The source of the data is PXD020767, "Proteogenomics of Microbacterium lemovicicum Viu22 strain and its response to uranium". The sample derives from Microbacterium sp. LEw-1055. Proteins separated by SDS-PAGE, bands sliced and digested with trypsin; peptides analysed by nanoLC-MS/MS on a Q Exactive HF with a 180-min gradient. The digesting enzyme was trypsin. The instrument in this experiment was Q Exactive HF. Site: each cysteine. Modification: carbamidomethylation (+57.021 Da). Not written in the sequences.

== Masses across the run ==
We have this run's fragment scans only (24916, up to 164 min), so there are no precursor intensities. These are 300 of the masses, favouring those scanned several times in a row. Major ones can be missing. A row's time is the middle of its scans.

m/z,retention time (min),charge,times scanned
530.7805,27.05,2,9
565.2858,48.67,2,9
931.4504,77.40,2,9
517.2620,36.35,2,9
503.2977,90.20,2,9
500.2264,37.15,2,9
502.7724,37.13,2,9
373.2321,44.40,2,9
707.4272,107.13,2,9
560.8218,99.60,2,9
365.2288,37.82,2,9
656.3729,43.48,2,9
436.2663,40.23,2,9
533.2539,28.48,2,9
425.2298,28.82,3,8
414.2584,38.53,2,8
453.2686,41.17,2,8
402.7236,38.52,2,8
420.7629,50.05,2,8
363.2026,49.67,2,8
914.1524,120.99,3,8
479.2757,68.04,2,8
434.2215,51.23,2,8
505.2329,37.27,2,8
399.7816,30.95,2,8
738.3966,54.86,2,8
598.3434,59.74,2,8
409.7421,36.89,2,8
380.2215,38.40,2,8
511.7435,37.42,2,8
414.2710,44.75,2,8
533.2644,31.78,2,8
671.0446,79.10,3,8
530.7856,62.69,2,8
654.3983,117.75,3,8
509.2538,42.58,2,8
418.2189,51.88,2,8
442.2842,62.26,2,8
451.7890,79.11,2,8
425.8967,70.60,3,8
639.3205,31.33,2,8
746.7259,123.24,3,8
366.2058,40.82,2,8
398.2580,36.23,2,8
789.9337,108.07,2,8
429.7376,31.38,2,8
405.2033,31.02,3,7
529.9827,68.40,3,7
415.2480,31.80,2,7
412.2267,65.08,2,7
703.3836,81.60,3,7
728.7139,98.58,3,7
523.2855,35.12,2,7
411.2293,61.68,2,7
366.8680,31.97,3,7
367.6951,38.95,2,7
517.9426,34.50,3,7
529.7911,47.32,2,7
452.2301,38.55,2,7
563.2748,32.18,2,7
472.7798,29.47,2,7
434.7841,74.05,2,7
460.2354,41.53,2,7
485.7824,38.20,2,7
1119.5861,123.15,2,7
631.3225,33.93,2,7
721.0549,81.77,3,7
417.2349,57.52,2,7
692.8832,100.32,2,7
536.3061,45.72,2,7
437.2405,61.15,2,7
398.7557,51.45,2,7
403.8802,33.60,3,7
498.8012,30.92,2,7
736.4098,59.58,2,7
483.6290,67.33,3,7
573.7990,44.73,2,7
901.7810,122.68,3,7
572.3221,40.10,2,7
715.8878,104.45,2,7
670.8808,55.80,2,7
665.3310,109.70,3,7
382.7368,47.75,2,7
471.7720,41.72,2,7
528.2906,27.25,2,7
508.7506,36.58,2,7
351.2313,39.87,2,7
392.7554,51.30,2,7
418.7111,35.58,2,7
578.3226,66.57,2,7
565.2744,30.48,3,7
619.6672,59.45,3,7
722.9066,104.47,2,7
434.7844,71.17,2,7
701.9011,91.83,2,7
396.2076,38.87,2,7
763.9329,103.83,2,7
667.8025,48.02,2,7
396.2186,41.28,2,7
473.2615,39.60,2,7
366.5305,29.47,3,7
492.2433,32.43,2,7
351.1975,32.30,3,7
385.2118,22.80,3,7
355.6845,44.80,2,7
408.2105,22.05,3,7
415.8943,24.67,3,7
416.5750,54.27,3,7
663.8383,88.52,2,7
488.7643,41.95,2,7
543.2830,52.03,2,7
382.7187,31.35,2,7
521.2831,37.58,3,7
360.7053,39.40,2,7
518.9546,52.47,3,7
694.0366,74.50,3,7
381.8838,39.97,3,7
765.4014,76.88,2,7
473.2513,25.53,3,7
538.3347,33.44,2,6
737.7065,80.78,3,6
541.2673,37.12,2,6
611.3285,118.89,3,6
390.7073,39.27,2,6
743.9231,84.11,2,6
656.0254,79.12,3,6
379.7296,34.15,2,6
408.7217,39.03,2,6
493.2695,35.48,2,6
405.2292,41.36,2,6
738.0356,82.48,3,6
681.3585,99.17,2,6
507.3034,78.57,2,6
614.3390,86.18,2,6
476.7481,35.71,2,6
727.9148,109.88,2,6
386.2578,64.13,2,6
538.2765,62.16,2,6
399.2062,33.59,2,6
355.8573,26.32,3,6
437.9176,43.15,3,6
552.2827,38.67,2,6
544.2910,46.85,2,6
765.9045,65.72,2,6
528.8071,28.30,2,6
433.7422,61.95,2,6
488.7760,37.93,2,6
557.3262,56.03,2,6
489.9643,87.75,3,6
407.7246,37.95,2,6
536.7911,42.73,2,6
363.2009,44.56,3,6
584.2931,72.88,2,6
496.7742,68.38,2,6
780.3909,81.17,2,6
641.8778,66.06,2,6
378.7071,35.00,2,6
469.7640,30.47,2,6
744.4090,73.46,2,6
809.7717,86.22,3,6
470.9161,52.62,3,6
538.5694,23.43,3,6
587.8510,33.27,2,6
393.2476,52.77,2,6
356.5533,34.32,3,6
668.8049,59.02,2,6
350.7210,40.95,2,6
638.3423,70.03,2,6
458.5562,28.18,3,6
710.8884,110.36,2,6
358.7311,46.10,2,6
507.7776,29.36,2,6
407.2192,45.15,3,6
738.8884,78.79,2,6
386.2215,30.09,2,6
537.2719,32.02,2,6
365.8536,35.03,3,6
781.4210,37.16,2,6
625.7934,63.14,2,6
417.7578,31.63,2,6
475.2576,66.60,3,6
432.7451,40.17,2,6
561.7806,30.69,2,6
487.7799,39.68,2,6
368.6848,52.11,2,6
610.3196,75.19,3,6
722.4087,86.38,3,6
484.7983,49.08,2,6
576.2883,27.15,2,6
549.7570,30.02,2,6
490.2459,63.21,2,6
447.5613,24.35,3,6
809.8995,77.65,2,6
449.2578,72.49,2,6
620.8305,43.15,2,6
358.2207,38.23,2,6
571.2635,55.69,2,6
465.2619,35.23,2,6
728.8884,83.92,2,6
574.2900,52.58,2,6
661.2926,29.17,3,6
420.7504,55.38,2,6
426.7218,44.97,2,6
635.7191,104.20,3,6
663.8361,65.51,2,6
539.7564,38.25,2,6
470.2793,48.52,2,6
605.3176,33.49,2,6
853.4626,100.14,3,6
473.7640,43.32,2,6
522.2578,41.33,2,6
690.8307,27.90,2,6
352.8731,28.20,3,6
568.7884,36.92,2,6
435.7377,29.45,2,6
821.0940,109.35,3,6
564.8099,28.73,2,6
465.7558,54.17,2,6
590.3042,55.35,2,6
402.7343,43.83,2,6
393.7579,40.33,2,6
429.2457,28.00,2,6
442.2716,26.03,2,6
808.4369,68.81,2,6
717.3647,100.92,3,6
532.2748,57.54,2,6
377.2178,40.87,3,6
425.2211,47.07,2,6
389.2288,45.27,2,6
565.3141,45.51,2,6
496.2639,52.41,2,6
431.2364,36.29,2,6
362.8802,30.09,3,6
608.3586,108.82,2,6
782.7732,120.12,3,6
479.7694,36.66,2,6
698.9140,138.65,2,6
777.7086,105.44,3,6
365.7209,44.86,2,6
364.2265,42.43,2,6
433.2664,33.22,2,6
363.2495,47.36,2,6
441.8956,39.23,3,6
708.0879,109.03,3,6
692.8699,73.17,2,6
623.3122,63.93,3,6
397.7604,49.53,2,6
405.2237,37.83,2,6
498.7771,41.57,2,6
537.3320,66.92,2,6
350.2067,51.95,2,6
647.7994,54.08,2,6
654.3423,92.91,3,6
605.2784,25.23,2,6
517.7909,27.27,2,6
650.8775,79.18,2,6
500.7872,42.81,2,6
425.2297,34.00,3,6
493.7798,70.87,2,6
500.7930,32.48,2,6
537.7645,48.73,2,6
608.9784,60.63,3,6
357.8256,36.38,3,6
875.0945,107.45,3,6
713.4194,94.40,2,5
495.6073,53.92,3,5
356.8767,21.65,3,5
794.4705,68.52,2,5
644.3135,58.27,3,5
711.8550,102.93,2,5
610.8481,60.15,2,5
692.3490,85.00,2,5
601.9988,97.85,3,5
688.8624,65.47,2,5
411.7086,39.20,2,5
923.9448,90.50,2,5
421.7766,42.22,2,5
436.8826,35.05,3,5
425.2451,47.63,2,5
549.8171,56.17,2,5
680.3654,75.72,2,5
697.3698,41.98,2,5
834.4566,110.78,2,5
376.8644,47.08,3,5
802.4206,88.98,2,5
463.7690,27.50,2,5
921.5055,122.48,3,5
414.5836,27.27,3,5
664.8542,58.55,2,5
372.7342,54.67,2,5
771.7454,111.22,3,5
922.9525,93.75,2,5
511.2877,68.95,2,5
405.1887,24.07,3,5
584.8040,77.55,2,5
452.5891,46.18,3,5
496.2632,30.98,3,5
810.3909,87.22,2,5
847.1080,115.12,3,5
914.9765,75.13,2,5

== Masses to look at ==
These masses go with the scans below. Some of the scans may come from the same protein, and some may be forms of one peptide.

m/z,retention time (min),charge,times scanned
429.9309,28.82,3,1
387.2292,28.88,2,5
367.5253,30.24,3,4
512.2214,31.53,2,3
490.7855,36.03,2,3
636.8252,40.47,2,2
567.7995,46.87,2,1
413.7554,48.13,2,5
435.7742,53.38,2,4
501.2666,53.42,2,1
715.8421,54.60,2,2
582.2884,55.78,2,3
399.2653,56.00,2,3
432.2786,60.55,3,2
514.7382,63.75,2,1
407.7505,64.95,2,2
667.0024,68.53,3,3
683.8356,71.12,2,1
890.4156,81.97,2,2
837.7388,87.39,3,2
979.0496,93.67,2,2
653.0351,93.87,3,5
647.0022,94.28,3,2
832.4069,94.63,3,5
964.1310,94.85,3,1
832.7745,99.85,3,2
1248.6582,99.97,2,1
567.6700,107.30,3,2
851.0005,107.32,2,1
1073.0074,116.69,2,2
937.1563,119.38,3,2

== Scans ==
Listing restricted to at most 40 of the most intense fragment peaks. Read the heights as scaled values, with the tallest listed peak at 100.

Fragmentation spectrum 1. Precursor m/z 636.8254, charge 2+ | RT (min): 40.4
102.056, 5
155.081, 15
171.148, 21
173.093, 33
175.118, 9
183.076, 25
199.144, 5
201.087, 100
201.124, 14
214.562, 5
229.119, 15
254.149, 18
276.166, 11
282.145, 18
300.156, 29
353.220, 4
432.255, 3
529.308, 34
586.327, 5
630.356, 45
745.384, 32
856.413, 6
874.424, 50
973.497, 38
Best hit: EAVVEDTPGVTR
Assignment confidence: 0.99
Also possible: n/a
From: GTPase Der (der, A0A4Y4BCM1, Microbacterium maritypicum)
Identified fragments:
102.056, 5 <a1>
155.081, 15 <internal PG>
171.148, 21 <internal VV-CO>
173.093, 33 <a2>
175.118, 9 <y1>
183.076, 25 <b2-H2O>
199.144, 5 <internal VV>
201.087, 100 <b2>
201.124, 14 <internal VT>
214.562, 5 <unknown>
229.119, 15 <internal VE>
254.149, 18 <internal PGV>
276.166, 11 <y2>
282.145, 18 <b3-H2O>
300.156, 29 <b3>
353.220, 4 <unknown>
432.255, 3 <y4>
529.308, 34 <y5>
586.327, 5 <unknown>
630.356, 45 <y6>
745.384, 32 <y7>
856.413, 6 <y8-H2O>
874.424, 50 <y8>
973.497, 38 <y9>

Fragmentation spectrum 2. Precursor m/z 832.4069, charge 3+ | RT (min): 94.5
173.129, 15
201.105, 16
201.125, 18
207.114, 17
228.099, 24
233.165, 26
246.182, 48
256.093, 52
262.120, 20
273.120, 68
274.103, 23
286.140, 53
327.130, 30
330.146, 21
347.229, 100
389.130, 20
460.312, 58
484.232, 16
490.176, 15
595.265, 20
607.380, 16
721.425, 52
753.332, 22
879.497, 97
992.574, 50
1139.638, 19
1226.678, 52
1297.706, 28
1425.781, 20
Best hit: VADGTCPMTHQASFLSANFLTVK
Assignment confidence: 0.99
Also possible: n/a
Identified fragments:
173.129, 15 <internal LS-CO>
201.105, 16 <unknown>
201.125, 18 <internal LS>
207.114, 17 <unknown>
228.099, 24 <unknown>
233.165, 26 <unknown>
246.182, 48 <y2>
256.093, 52 <internal DGT-H2O>
262.120, 20 <internal NF>
273.120, 68 <internal SAN>
274.103, 23 <internal DGT>
286.140, 53 <b3>
327.130, 30 <unknown>
330.146, 21 <internal PMT>
347.229, 100 <y3>
389.130, 20 <internal CPM>
460.312, 58 <y4>
484.232, 16 <unknown>
490.176, 15 <internal TCPM>
595.265, 20 <internal PMTHQ>
607.380, 16 <y5>
721.425, 52 <y6>
753.332, 22 <unknown>
879.497, 97 <y8>
992.574, 50 <y9>
1139.638, 19 <y10>
1226.678, 52 <y11>
1297.706, 28 <y12>
1425.781, 20 <y13>

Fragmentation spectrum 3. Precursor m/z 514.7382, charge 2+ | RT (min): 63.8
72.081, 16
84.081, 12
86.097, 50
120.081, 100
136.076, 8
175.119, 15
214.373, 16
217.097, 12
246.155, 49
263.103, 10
Best hit: FDLEYDAR
Assignment confidence: 0.55
Also possible: n/a
Identified fragments:
72.081, 16 <unknown>
84.081, 12 <unknown>
86.097, 50 <imm(L/I)>
120.081, 100 <imm(F)>
136.076, 8 <imm(Y)>
175.119, 15 <y1>
214.373, 16 <unknown>
217.097, 12 <unknown>
246.155, 49 <y2>
263.103, 10 <b2>

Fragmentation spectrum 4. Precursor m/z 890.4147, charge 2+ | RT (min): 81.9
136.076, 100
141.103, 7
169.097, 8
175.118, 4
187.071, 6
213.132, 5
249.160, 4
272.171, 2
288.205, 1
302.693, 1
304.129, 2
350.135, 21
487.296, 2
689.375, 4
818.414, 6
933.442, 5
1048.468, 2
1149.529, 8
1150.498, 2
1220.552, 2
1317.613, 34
Best hit: ADYIPATDDEAMQALR
Assignment confidence: 0.99
Also possible: n/a
Identified fragments:
136.076, 100 <imm(Y)>
141.103, 7 <internal PA-CO>
169.097, 8 <internal PA>
175.118, 4 <y1>
187.071, 6 <b2>
213.132, 5 <unknown>
249.160, 4 <unknown>
272.171, 2 <unknown>
288.205, 1 <y2>
302.693, 1 <unknown>
304.129, 2 <unknown>
350.135, 21 <b3>
487.296, 2 <y4>
689.375, 4 <y6>
818.414, 6 <y7>
933.442, 5 <y8>
1048.468, 2 <y9>
1149.529, 8 <y10>
1150.498, 2 <unknown>
1220.552, 2 <y11>
1317.613, 34 <y12>

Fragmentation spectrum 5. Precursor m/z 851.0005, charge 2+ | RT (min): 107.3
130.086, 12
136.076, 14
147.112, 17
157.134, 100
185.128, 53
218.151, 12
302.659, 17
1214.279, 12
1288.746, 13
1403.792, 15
Best hit: AIIDSLDLLRPIYAK
Assignment confidence: 0.90
Also possible: n/a
Identified fragments:
130.086, 12 <y1-NH3>
136.076, 14 <imm(Y)>
147.112, 17 <y1>
157.134, 100 <a2>
185.128, 53 <b2>
218.151, 12 <y2>
302.659, 17 <unknown>
1214.279, 12 <unknown>
1288.746, 13 <y11>
1403.792, 15 <y12>

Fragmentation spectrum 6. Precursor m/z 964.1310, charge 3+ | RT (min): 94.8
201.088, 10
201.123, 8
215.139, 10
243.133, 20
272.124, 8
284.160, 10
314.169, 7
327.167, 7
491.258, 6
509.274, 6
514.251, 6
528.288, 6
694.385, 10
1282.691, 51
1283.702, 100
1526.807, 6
Best hit: LEAEALAGSPYDHRDDIVEDLAATYR
Assignment confidence: 0.60
Also possible: n/a
Identified fragments:
201.088, 10 <unknown>
201.123, 8 <unknown>
215.139, 10 <a2>
243.133, 20 <b2>
272.124, 8 <unknown>
284.160, 10 <unknown>
314.169, 7 <b3>
327.167, 7 <unknown>
491.258, 6 <unknown>
509.274, 6 <unknown>
514.251, 6 <b5>
528.288, 6 <unknown>
694.385, 10 <y6>
1282.691, 51 <unknown>
1283.702, 100 <unknown>
1526.807, 6 <unknown>

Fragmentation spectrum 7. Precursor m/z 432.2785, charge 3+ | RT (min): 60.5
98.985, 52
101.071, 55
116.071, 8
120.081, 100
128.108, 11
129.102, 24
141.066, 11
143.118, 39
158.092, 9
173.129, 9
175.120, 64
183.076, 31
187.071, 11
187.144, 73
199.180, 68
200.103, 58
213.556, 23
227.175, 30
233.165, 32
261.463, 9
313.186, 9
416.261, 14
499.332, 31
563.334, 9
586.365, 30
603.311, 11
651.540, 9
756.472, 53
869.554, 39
Best hit: ILAQLGISPVKR
Assignment confidence: 0.99
Also possible: n/a
Identified fragments:
98.985, 52 <unknown>
101.071, 55 <imm(Q)>
116.071, 8 <unknown>
120.081, 100 <unknown>
128.108, 11 <unknown>
129.102, 24 <unknown>
141.066, 11 <unknown>
143.118, 39 <unknown>
158.092, 9 <y1-NH3>
173.129, 9 <unknown>
175.120, 64 <y1>
183.076, 31 <unknown>
187.071, 11 <unknown>
187.144, 73 <unknown>
199.180, 68 <a2>
200.103, 58 <unknown>
213.556, 23 <unknown>
227.175, 30 <b2>
233.165, 32 <unknown>
261.463, 9 <unknown>
313.186, 9 <internal LAQ>
416.261, 14 <unknown>
499.332, 31 <y4>
563.334, 9 <unknown>
586.365, 30 <y5>
603.311, 11 <unknown>
651.540, 9 <unknown>
756.472, 53 <y7>
869.554, 39 <y8>

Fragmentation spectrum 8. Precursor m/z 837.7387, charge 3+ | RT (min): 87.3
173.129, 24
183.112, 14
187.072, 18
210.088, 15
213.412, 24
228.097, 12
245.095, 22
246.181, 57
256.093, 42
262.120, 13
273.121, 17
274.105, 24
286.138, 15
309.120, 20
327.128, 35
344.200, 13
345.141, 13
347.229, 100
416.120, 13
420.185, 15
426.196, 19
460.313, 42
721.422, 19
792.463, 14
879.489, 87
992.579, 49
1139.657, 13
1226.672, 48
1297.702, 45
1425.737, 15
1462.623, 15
Compared with scan 2, this peptide measures about 16.00 Da heavier. The peaks in common include scan 2's y3, y4, y6, y8, y9, y10, y11 and y12.
Best hit: VADGTCPM(ox)THQASFLSANFLTVK
Assignment confidence: 0.98
Also possible: n/a
Identified fragments:
173.129, 24 <unknown>
183.112, 14 <unknown>
187.072, 18 <internal AD>
210.088, 15 <unknown>
213.412, 24 <unknown>
228.097, 12 <unknown>
245.095, 22 <internal PM(ox)>
246.181, 57 <y2>
256.093, 42 <internal DGT-H2O>
262.120, 13 <internal NF>
273.121, 17 <internal SAN>
274.105, 24 <internal DGT>
286.138, 15 <b3>
309.120, 20 <unknown>
327.128, 35 <unknown>
344.200, 13 <unknown>
345.141, 13 <internal ADGT>
347.229, 100 <y3>
416.120, 13 <unknown>
420.185, 15 <internal SANF>
426.196, 19 <b5-H2O>
460.313, 42 <y4>
721.422, 19 <y6>
792.463, 14 <y7>
879.489, 87 <y8>
992.579, 49 <y9>
1139.657, 13 <y10>
1226.672, 48 <y11>
1297.702, 45 <y12>
1425.737, 15 <unknown>
1462.623, 15 <unknown>

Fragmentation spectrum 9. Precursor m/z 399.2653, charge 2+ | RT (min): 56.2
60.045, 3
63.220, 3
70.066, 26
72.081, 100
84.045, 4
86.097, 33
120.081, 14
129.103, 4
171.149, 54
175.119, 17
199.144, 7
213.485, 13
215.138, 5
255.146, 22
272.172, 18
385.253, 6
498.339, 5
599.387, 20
Best hit: VVTLIPR
Assignment confidence: 0.99
Also possible: n/a
Identified fragments:
60.045, 3 <unknown>
63.220, 3 <unknown>
70.066, 26 <imm(P)>
72.081, 100 <imm(V)>
84.045, 4 <unknown>
86.097, 33 <imm(L/I)>
120.081, 14 <unknown>
129.103, 4 <unknown>
171.149, 54 <a2>
175.119, 17 <y1>
199.144, 7 <b2>
213.485, 13 <unknown>
215.138, 5 <internal TL>
255.146, 22 <y2-NH3>
272.172, 18 <y2>
385.253, 6 <y3>
498.339, 5 <y4>
599.387, 20 <y5>

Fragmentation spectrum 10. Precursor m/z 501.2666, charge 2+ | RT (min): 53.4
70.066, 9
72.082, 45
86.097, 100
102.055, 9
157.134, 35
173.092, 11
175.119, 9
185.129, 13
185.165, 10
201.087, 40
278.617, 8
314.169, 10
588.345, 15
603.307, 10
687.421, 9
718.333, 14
Best hit: ALVDGLEER
Assignment confidence: 0.99
Also possible: n/a
Identified fragments:
70.066, 9 <unknown>
72.082, 45 <imm(V)>
86.097, 100 <imm(L/I)>
102.055, 9 <imm(E)>
157.134, 35 <a2>
173.092, 11 <unknown>
175.119, 9 <y1>
185.129, 13 <b2>
185.165, 10 <unknown>
201.087, 40 <unknown>
278.617, 8 <unknown>
314.169, 10 <unknown>
588.345, 15 <unknown>
603.307, 10 <y5>
687.421, 9 <unknown>
718.333, 14 <y6>

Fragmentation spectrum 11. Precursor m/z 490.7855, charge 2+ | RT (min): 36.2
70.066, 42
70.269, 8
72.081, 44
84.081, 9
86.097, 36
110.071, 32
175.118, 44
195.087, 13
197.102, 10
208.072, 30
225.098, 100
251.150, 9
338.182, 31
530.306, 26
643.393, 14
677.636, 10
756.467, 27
Best hit: SHLLGANLR
Assignment confidence: 0.99
Also possible: n/a
From: RNA polymerase sigma factor SigA (sigA, A0A2T7W450, Microbacterium testaceum)
Identified fragments:
70.066, 42 <unknown>
70.269, 8 <unknown>
72.081, 44 <unknown>
84.081, 9 <unknown>
86.097, 36 <imm(L/I)>
110.071, 32 <imm(H)>
175.118, 44 <y1>
195.087, 13 <unknown>
197.102, 10 <a2>
208.072, 30 <unknown>
225.098, 100 <b2>
251.150, 9 <internal HL>
338.182, 31 <b3>
530.306, 26 <y5>
643.393, 14 <y6>
677.636, 10 <unknown>
756.467, 27 <y7>

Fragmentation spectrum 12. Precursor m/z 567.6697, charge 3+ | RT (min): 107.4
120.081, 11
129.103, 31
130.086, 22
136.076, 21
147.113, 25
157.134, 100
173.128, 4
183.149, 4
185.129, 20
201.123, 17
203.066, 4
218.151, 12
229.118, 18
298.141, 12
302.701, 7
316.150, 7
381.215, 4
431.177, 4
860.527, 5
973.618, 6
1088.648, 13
The same neutral mass as scan 5, at another charge and at about the same time. The peaks in common include that scan's b2, y1 and y2.
Best hit: AIIDSLDLLRPIYAK
Assignment confidence: 0.99
Also possible: n/a
Identified fragments:
120.081, 11 <unknown>
129.103, 31 <y1-H2O>
130.086, 22 <y1-NH3>
136.076, 21 <imm(Y)>
147.113, 25 <y1>
157.134, 100 <a2>
173.128, 4 <unknown>
183.149, 4 <unknown>
185.129, 20 <b2>
201.123, 17 <y2-NH3>
203.066, 4 <internal DS>
218.151, 12 <y2>
229.118, 18 <internal ID>
298.141, 12 <internal IDS-H2O>
302.701, 7 <unknown>
316.150, 7 <internal IDS>
381.215, 4 <y3>
431.177, 4 <internal DSLD>
860.527, 5 <unknown>
973.618, 6 <y8>
1088.648, 13 <y9>

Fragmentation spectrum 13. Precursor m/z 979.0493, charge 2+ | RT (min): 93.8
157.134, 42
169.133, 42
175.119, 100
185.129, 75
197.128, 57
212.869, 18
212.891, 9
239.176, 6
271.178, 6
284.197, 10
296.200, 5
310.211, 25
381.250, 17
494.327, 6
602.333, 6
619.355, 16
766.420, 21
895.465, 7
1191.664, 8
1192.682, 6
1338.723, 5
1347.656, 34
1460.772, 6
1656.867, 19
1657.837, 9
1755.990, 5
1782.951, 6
Best hit: ALVPVLPSREEFPYAIR
Assignment confidence: 0.90
Also possible: n/a
From: Polyribonucleotide nucleotidyltransferase (pnp, A0A147FAR1, Microbacterium testaceum)
Identified fragments:
157.134, 42 <a2>
169.133, 42 <internal VP-CO>
175.119, 100 <y1>
185.129, 75 <b2>
197.128, 57 <internal VP>
212.869, 18 <unknown>
212.891, 9 <unknown>
239.176, 6 <unknown>
271.178, 6 <y2-NH3>
284.197, 10 <b3>
296.200, 5 <unknown>
310.211, 25 <internal LVP>
381.250, 17 <b4>
494.327, 6 <unknown>
602.333, 6 <y5-NH3>
619.355, 16 <y5>
766.420, 21 <y6>
895.465, 7 <y7>
1191.664, 8 <b11>
1192.682, 6 <unknown>
1338.723, 5 <b12>
1347.656, 34 <y11-NH3>
1460.772, 6 <y12-NH3>
1656.867, 19 <y14-NH3>
1657.837, 9 <unknown>
1755.990, 5 <unknown>
1782.951, 6 <b16>

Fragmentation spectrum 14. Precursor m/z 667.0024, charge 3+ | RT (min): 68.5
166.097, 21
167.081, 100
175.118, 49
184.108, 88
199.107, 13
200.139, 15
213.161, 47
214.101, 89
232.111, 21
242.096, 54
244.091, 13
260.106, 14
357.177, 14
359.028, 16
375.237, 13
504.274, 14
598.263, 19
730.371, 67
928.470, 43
Best hit: QMLQDLGREPTPEELSR
Assignment confidence: 0.90
Also possible: n/a
From: RNA polymerase sigma factor SigA (sigA, A0A2T7W450, Microbacterium testaceum)
Identified fragments:
166.097, 21 <unknown>
167.081, 100 <unknown>
175.118, 49 <y1>
184.108, 88 <unknown>
199.107, 13 <internal PT>
200.139, 15 <unknown>
213.161, 47 <unknown>
214.101, 89 <unknown>
232.111, 21 <a2>
242.096, 54 <b2-H2O>
244.091, 13 <internal QD>
260.106, 14 <b2>
357.177, 14 <y6-NH3^2+>
359.028, 16 <unknown>
375.237, 13 <y3>
504.274, 14 <y4>
598.263, 19 <b5-H2O>
730.371, 67 <y6>
928.470, 43 <y8>

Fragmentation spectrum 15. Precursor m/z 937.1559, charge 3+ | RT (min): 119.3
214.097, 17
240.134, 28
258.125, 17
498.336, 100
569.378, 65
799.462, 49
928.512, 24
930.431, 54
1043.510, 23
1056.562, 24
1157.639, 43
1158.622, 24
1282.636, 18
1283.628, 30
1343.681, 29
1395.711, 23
Best hit: GEVFRPEDLPAAIAWTQETEAPLLR
Assignment confidence: 0.90
Also possible: n/a
Identified fragments:
214.097, 17 <unknown>
240.134, 28 <internal PAA>
258.125, 17 <unknown>
498.336, 100 <y4>
569.378, 65 <y5>
799.462, 49 <y7>
928.512, 24 <y8>
930.431, 54 <b8>
1043.510, 23 <b9>
1056.562, 24 <y9>
1157.639, 43 <y10>
1158.622, 24 <unknown>
1282.636, 18 <b12>
1283.628, 30 <unknown>
1343.681, 29 <y11>
1395.711, 23 <b13>

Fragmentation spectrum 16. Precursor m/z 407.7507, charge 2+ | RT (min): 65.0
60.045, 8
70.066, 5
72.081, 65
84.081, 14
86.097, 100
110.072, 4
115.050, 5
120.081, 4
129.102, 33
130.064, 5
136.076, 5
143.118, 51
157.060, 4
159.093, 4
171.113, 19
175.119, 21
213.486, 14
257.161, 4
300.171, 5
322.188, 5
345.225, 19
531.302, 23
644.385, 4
Best hit: AVIWAVR
Assignment confidence: 0.95
Also possible: n/a
Identified fragments:
60.045, 8 <unknown>
70.066, 5 <unknown>
72.081, 65 <imm(V)>
84.081, 14 <unknown>
86.097, 100 <imm(L/I)>
110.072, 4 <unknown>
115.050, 5 <unknown>
120.081, 4 <unknown>
129.102, 33 <unknown>
130.064, 5 <unknown>
136.076, 5 <unknown>
143.118, 51 <a2>
157.060, 4 <unknown>
159.093, 4 <imm(W)>
171.113, 19 <b2>
175.119, 21 <y1>
213.486, 14 <unknown>
257.161, 4 <y2-NH3>
300.171, 5 <internal IW>
322.188, 5 <unknown>
345.225, 19 <y3>
531.302, 23 <y4>
644.385, 4 <y5>

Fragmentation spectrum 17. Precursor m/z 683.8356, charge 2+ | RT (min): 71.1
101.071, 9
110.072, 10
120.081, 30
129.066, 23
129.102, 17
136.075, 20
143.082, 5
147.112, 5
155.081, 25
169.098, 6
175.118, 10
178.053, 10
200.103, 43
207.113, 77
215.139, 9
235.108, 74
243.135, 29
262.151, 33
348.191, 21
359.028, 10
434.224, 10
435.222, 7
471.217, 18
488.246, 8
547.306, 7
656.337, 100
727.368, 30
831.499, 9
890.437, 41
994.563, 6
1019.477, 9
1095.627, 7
Best hit: SFLEYAPAPESR
Assignment confidence: 0.99
Also possible: n/a
Identified fragments:
101.071, 9 <unknown>
110.072, 10 <unknown>
120.081, 30 <imm(F)>
129.066, 23 <unknown>
129.102, 17 <unknown>
136.075, 20 <imm(Y)>
143.082, 5 <unknown>
147.112, 5 <unknown>
155.081, 25 <unknown>
169.098, 6 <internal AP>
175.118, 10 <y1>
178.053, 10 <unknown>
200.103, 43 <unknown>
207.113, 77 <a2>
215.139, 9 <internal LE-CO>
235.108, 74 <b2>
243.135, 29 <internal LE>
262.151, 33 <y2>
348.191, 21 <b3>
359.028, 10 <unknown>
434.224, 10 <unknown>
435.222, 7 <unknown>
471.217, 18 <y4-NH3>
488.246, 8 <y4>
547.306, 7 <unknown>
656.337, 100 <y6>
727.368, 30 <y7>
831.499, 9 <unknown>
890.437, 41 <y8>
994.563, 6 <unknown>
1019.477, 9 <y9>
1095.627, 7 <unknown>

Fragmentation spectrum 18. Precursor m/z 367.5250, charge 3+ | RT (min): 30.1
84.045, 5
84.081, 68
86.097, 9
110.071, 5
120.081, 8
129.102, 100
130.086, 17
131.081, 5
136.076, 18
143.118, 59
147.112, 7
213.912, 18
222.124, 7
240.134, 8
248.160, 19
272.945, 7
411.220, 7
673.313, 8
Best hit: AVEKFDYTK
Assignment confidence: 0.99
Also possible: n/a
From: RNA polymerase sigma factor SigA (sigA, A0A2T7W450, Microbacterium testaceum)
Identified fragments:
84.045, 5 <imm(E-H2O)>
84.081, 68 <imm(K-NH3)>
86.097, 9 <unknown>
110.071, 5 <unknown>
120.081, 8 <imm(F)>
129.102, 100 <y1-H2O>
130.086, 17 <y1-NH3>
131.081, 5 <unknown>
136.076, 18 <imm(Y)>
143.118, 59 <a2>
147.112, 7 <y1>
213.912, 18 <unknown>
222.124, 7 <unknown>
240.134, 8 <unknown>
248.160, 19 <y2>
272.945, 7 <unknown>
411.220, 7 <y3>
673.313, 8 <y5>

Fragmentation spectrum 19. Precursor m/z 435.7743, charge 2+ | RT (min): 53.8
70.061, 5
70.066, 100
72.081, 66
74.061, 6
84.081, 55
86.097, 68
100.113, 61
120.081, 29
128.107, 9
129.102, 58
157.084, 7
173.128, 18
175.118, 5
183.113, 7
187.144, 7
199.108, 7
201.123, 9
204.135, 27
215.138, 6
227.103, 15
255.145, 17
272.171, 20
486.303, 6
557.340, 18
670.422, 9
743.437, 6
Best hit: VTIATLPR
Assignment confidence: 0.99
Also possible: n/a
Identified fragments:
70.061, 5 <unknown>
70.066, 100 <imm(P)>
72.081, 66 <imm(V)>
74.061, 6 <imm(T)>
84.081, 55 <unknown>
86.097, 68 <imm(L/I)>
100.113, 61 <unknown>
120.081, 29 <unknown>
128.107, 9 <unknown>
129.102, 58 <unknown>
157.084, 7 <unknown>
173.128, 18 <a2>
175.118, 5 <y1>
183.113, 7 <b2-H2O>
187.144, 7 <internal TI-CO>
199.108, 7 <unknown>
201.123, 9 <b2>
204.135, 27 <unknown>
215.138, 6 <internal TI>
227.103, 15 <unknown>
255.145, 17 <y2-NH3>
272.171, 20 <y2>
486.303, 6 <y4>
557.340, 18 <y5>
670.422, 9 <y6>
743.437, 6 <unknown>

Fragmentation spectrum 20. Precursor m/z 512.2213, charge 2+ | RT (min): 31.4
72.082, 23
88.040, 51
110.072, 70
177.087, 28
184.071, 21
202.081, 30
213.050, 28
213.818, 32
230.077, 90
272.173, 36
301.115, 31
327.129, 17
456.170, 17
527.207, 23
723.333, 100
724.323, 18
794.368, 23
Best hit: NDAPVAEGASA plus a sodium ion in place of a proton (+21.982 Da), site not determined
Assignment confidence: 0.90
Also possible: n/a
Identified fragments:
72.082, 23 <imm(V)>
88.040, 51 <imm(D)>
110.072, 70 <unknown>
177.087, 28 <y2>
184.071, 21 <unknown>
202.081, 30 <a2>
213.050, 28 <b2-NH3>
213.818, 32 <unknown>
230.077, 90 <b2>
272.173, 36 <unknown>
301.115, 31 <b3>
327.129, 17 <unknown>
456.170, 17 <y5>
527.207, 23 <y6>
723.333, 100 <y8>
724.323, 18 <unknown>
794.368, 23 <y9>

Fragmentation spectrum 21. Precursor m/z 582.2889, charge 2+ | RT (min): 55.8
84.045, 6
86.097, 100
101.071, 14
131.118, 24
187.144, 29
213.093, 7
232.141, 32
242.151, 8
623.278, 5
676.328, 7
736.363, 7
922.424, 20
Best hit: IQGEIEFDGR
Assignment confidence: 0.90
Also possible: n/a
Identified fragments:
84.045, 6 <imm(E-H2O)>
86.097, 100 <imm(L/I)>
101.071, 14 <imm(Q)>
131.118, 24 <unknown>
187.144, 29 <unknown>
213.093, 7 <unknown>
232.141, 32 <y2>
242.151, 8 <b2>
623.278, 5 <y5>
676.328, 7 <unknown>
736.363, 7 <y6>
922.424, 20 <y8>

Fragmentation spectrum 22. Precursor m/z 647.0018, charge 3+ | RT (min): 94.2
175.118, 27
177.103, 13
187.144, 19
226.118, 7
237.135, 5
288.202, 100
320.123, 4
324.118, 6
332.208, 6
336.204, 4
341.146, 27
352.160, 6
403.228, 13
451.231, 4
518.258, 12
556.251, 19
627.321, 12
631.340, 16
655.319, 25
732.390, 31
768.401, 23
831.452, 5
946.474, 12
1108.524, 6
Best hit: GFDVHVLPQDVTIDDIR
Assignment confidence: 0.99
Also possible: n/a
Identified fragments:
175.118, 27 <y1>
177.103, 13 <a2>
187.144, 19 <unknown>
226.118, 7 <internal PQ>
237.135, 5 <internal VH>
288.202, 100 <y2>
320.123, 4 <b3>
324.118, 6 <unknown>
332.208, 6 <unknown>
336.204, 4 <internal VHV>
341.146, 27 <internal PQD>
352.160, 6 <internal DVH>
403.228, 13 <y3>
451.231, 4 <internal DVHV>
518.258, 12 <y4>
556.251, 19 <b5>
627.321, 12 <a6>
631.340, 16 <y5>
655.319, 25 <b6>
732.390, 31 <y6>
768.401, 23 <b7>
831.452, 5 <y7>
946.474, 12 <y8>
1108.524, 6 <unknown>

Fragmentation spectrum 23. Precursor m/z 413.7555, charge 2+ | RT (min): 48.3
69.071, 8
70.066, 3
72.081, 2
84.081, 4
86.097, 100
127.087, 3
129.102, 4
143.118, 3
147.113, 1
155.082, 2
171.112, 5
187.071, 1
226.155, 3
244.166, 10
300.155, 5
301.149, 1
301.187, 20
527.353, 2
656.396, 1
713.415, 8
Best hit: IGELIGPK
Assignment confidence: 0.99
Also possible: n/a
From: Polyribonucleotide nucleotidyltransferase (pnp, A0A147FAR1, Microbacterium testaceum)
Identified fragments:
69.071, 8 <unknown>
70.066, 3 <imm(P)>
72.081, 2 <unknown>
84.081, 4 <imm(K-NH3)>
86.097, 100 <imm(L/I)>
127.087, 3 <internal GP-CO>
129.102, 4 <y1-H2O>
143.118, 3 <a2>
147.113, 1 <y1>
155.082, 2 <internal GP>
171.112, 5 <b2>
187.071, 1 <internal GE>
226.155, 3 <y2-H2O>
244.166, 10 <y2>
300.155, 5 <b3>
301.149, 1 <unknown>
301.187, 20 <y3>
527.353, 2 <y5>
656.396, 1 <y6>
713.415, 8 <y7>

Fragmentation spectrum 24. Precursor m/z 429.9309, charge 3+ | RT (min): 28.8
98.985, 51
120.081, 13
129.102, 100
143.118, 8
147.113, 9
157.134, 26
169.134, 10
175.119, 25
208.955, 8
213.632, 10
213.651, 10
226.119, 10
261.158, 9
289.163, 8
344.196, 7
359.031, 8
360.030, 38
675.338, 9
Best hit: KSGKPVFLVANK
Assignment confidence: 0.60
Also possible: n/a
From: GTPase Der (der, A0A4Y4BCM1, Microbacterium maritypicum), if the peptide is right
Identified fragments:
98.985, 51 <unknown>
120.081, 13 <imm(F)>
129.102, 100 <y1-H2O>
143.118, 8 <unknown>
147.113, 9 <y1>
157.134, 26 <unknown>
169.134, 10 <unknown>
175.119, 25 <unknown>
208.955, 8 <unknown>
213.632, 10 <unknown>
213.651, 10 <unknown>
226.119, 10 <unknown>
261.158, 9 <y2>
289.163, 8 <unknown>
344.196, 7 <unknown>
359.031, 8 <unknown>
360.030, 38 <unknown>
675.338, 9 <unknown>

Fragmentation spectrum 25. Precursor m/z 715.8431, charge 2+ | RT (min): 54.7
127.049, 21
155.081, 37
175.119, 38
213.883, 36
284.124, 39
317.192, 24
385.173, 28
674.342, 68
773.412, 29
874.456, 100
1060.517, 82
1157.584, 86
Best hit: GDTPGETVEEVAAR
Assignment confidence: 0.99
Also possible: n/a
Identified fragments:
127.049, 21 <unknown>
155.081, 37 <internal PG>
175.119, 38 <y1>
213.883, 36 <unknown>
284.124, 39 <internal PGE>
317.192, 24 <y3>
385.173, 28 <internal TPGE>
674.342, 68 <y6>
773.412, 29 <y7>
874.456, 100 <y8>
1060.517, 82 <y10>
1157.584, 86 <y11>

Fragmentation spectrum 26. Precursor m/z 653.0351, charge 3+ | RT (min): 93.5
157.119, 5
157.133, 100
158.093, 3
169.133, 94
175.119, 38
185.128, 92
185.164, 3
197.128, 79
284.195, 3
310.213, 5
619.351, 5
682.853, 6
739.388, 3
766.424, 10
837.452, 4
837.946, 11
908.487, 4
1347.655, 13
The same neutral mass as scan 13, at another charge and at about the same time. Shared peaks include that scan's b2, b3, y1, y5 and y6.
Best hit: ALVPVLPSREEFPYAIR
Assignment confidence: 0.90
Also possible: n/a
From: Polyribonucleotide nucleotidyltransferase (pnp, A0A147FAR1, Microbacterium testaceum)
Identified fragments:
157.119, 5 <unknown>
157.133, 100 <a2>
158.093, 3 <y1-NH3>
169.133, 94 <internal VP-CO>
175.119, 38 <y1>
185.128, 92 <b2>
185.164, 3 <unknown>
197.128, 79 <internal VP>
284.195, 3 <b3>
310.213, 5 <internal LVP>
619.351, 5 <y5>
682.853, 6 <y11^2+>
739.388, 3 <y12^2+>
766.424, 10 <y6>
837.452, 4 <y14^2+>
837.946, 11 <unknown>
908.487, 4 <unknown>
1347.655, 13 <y11-NH3>

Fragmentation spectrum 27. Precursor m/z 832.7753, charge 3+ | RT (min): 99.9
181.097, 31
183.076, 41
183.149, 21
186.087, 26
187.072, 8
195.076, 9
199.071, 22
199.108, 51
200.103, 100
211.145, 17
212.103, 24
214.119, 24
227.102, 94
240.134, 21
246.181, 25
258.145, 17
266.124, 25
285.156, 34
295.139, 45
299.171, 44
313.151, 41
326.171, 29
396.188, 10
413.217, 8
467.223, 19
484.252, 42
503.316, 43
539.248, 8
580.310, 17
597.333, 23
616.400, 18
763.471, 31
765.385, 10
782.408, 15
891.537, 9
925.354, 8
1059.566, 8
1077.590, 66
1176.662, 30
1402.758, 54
Best hit: AQVNAIANPTNPEVGEQFLGTVVK
Assignment confidence: 0.99
Also possible: n/a
From: Polyribonucleotide nucleotidyltransferase (pnp, A0A147FAR1, Microbacterium testaceum)
Identified fragments:
181.097, 31 <internal PT-H2O>
183.076, 41 <b2-NH3>
183.149, 21 <unknown>
186.087, 26 <internal NA>
187.072, 8 <internal GE>
195.076, 9 <unknown>
199.071, 22 <unknown>
199.108, 51 <internal PT>
200.103, 100 <b2>
211.145, 17 <unknown>
212.103, 24 <internal NP>
214.119, 24 <internal VN>
227.102, 94 <internal PE>
240.134, 21 <internal GTV-H2O>
246.181, 25 <y2>
258.145, 17 <internal GTV>
266.124, 25 <unknown>
285.156, 34 <internal VNA>
295.139, 45 <internal NPT-H2O>
299.171, 44 <b3>
313.151, 41 <internal NPT>
326.171, 29 <internal PEV>
396.188, 10 <b4-NH3>
413.217, 8 <b4>
467.223, 19 <b5-NH3>
484.252, 42 <b5>
503.316, 43 <y5>
539.248, 8 <internal PTNPE>
580.310, 17 <b6-NH3>
597.333, 23 <b6>
616.400, 18 <y6>
763.471, 31 <y7>
765.385, 10 <b8-NH3>
782.408, 15 <b8>
891.537, 9 <y8>
925.354, 8 <unknown>
1059.566, 8 <unknown>
1077.590, 66 <y10>
1176.662, 30 <y11>
1402.758, 54 <y13>

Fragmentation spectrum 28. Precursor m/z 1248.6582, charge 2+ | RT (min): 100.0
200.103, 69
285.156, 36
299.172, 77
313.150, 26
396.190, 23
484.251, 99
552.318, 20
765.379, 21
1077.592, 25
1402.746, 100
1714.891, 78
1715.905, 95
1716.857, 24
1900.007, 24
Same neutral mass as scan 27, in a different charge state and at about the same time. The peaks in common include that scan's b2, b3, b5, y10 and y13.
Best hit: AQVNAIANPTNPEVGEQFLGTVVK
Assignment confidence: 0.90
Also possible: n/a
From: Polyribonucleotide nucleotidyltransferase (pnp, A0A147FAR1, Microbacterium testaceum)
Identified fragments:
200.103, 69 <b2>
285.156, 36 <internal VNA>
299.172, 77 <b3>
313.150, 26 <internal NPT>
396.190, 23 <b4-NH3>
484.251, 99 <b5>
552.318, 20 <unknown>
765.379, 21 <b8-NH3>
1077.592, 25 <y10>
1402.746, 100 <y13>
1714.891, 78 <y16>
1715.905, 95 <y16 13C>
1716.857, 24 <unknown>
1900.007, 24 <y18>

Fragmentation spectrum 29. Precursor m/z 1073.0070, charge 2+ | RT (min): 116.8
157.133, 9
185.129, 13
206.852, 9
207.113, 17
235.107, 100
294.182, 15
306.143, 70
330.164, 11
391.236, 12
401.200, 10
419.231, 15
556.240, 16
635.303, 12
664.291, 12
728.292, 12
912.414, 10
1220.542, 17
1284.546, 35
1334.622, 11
Best hit: YAALTDILGAEDALGDM(ox)DFK
Assignment confidence: 0.90
Also possible: n/a
From: Polyribonucleotide nucleotidyltransferase (pnp, A0A147FAR1, Microbacterium testaceum)
Identified fragments:
157.133, 9 <internal AL-CO>
185.129, 13 <internal AL>
206.852, 9 <unknown>
207.113, 17 <a2>
235.107, 100 <b2>
294.182, 15 <y2>
306.143, 70 <b3>
330.164, 11 <internal LTD>
391.236, 12 <a4>
401.200, 10 <unknown>
419.231, 15 <b4>
556.240, 16 <y4>
635.303, 12 <b6>
664.291, 12 <y6-CH4SO>
728.292, 12 <y6>
912.414, 10 <y8>
1220.542, 17 <y12-CH4SO>
1284.546, 35 <y12>
1334.622, 11 <unknown>

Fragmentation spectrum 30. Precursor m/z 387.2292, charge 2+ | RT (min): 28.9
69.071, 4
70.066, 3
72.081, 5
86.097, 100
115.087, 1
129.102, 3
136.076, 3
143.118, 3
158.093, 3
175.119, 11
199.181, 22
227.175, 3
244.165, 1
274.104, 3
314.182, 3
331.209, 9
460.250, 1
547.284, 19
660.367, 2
Best hit: ILSEGVR
Assignment confidence: 0.99
Also possible: n/a
From: Polyribonucleotide nucleotidyltransferase (pnp, A0A147FAR1, Microbacterium testaceum)
Identified fragments:
69.071, 4 <unknown>
70.066, 3 <unknown>
72.081, 5 <imm(V)>
86.097, 100 <imm(L/I)>
115.087, 1 <unknown>
129.102, 3 <unknown>
136.076, 3 <unknown>
143.118, 3 <unknown>
158.093, 3 <y1-NH3>
175.119, 11 <y1>
199.181, 22 <a2>
227.175, 3 <b2>
244.165, 1 <unknown>
274.104, 3 <internal SEG>
314.182, 3 <y3-NH3>
331.209, 9 <y3>
460.250, 1 <y4>
547.284, 19 <y5>
660.367, 2 <y6>

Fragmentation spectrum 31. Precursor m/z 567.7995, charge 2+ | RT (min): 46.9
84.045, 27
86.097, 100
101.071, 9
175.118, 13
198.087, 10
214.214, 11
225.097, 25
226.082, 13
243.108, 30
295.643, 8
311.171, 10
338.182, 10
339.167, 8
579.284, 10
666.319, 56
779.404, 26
Best hit: QNIISSGPYR
Assignment confidence: 0.99
Also possible: n/a
Identified fragments:
84.045, 27 <imm(Q-NH3)>
86.097, 100 <imm(L/I)>
101.071, 9 <a1>
175.118, 13 <y1>
198.087, 10 <unknown>
214.214, 11 <unknown>
225.097, 25 <b2-H2O>
226.082, 13 <b2-NH3>
243.108, 30 <b2>
295.643, 8 <unknown>
311.171, 10 <unknown>
338.182, 10 <y2>
339.167, 8 <b3-NH3>
579.284, 10 <y5>
666.319, 56 <y6>
779.404, 26 <y7>

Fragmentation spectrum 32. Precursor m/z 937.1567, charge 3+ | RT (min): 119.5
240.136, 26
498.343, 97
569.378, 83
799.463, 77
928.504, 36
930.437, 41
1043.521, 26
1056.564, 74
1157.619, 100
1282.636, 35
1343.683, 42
Same precursor as scan 15 and at about the same time. The peaks in common include that scan's b12, y4, y5, y7, y8, y9, y10 and y11.
Best hit: GEVFRPEDLPAAIAWTQETEAPLLR
Assignment confidence: 0.90
Also possible: n/a
Identified fragments:
240.136, 26 <internal PAA>
498.343, 97 <y4>
569.378, 83 <y5>
799.463, 77 <y7>
928.504, 36 <y8>
930.437, 41 <b8>
1043.521, 26 <b9>
1056.564, 74 <y9>
1157.619, 100 <y10>
1282.636, 35 <b12>
1343.683, 42 <y11>

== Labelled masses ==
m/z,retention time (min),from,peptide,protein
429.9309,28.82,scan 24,KSGKPVFLVANK (uncertain),"der, if the peptide is right"
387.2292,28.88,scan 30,ILSEGVR,pnp
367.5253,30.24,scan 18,AVEKFDYTK,sigA
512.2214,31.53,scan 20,"NDAPVAEGASA, carrying a sodium ion in place of a proton (+21.982 Da) at an undetermined site",-
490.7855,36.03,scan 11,SHLLGANLR,sigA
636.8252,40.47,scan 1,EAVVEDTPGVTR,der
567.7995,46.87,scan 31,QNIISSGPYR,-
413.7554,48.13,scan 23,IGELIGPK,pnp
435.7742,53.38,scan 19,VTIATLPR,-
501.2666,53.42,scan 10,ALVDGLEER,-
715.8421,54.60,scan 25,GDTPGETVEEVAAR,-
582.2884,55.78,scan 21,IQGEIEFDGR,-
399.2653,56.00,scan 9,VVTLIPR,-
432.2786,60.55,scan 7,ILAQLGISPVKR,-
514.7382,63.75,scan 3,FDLEYDAR (uncertain),-
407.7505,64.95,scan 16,AVIWAVR,-
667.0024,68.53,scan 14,QMLQDLGREPTPEELSR,sigA
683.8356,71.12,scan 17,SFLEYAPAPESR,-
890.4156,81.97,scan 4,ADYIPATDDEAMQALR,-
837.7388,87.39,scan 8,VADGTCPM(ox)THQASFLSANFLTVK,-
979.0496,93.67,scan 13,ALVPVLPSREEFPYAIR,pnp
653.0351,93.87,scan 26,ALVPVLPSREEFPYAIR,pnp
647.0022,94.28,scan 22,GFDVHVLPQDVTIDDIR,-
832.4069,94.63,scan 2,VADGTCPMTHQASFLSANFLTVK,-
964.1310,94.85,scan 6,LEAEALAGSPYDHRDDIVEDLAATYR (uncertain),-
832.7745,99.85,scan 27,AQVNAIANPTNPEVGEQFLGTVVK,pnp
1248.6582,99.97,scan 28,AQVNAIANPTNPEVGEQFLGTVVK,pnp
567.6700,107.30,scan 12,AIIDSLDLLRPIYAK,-
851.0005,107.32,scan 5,AIIDSLDLLRPIYAK,-
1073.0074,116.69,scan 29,YAALTDILGAEDALGDM(ox)DFK,pnp
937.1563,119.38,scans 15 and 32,GEVFRPEDLPAAIAWTQETEAPLLR,-

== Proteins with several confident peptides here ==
- Scans 11, 14 and 18: 3 peptides of RNA polymerase sigma factor SigA (sigA, A0A2T7W450, Microbacterium testaceum). These scans cover residues 207-215, 245-253 and 299-315 of its 442 residues.
- Scans 13, 23, 26, 27, 28, 29 and 30: 5 peptides of Polyribonucleotide nucleotidyltransferase (pnp, A0A147FAR1, Microbacterium testaceum). These scans cover residues 346-352, 447-463, 516-535, 605-612 and 650-673 of its 765 residues.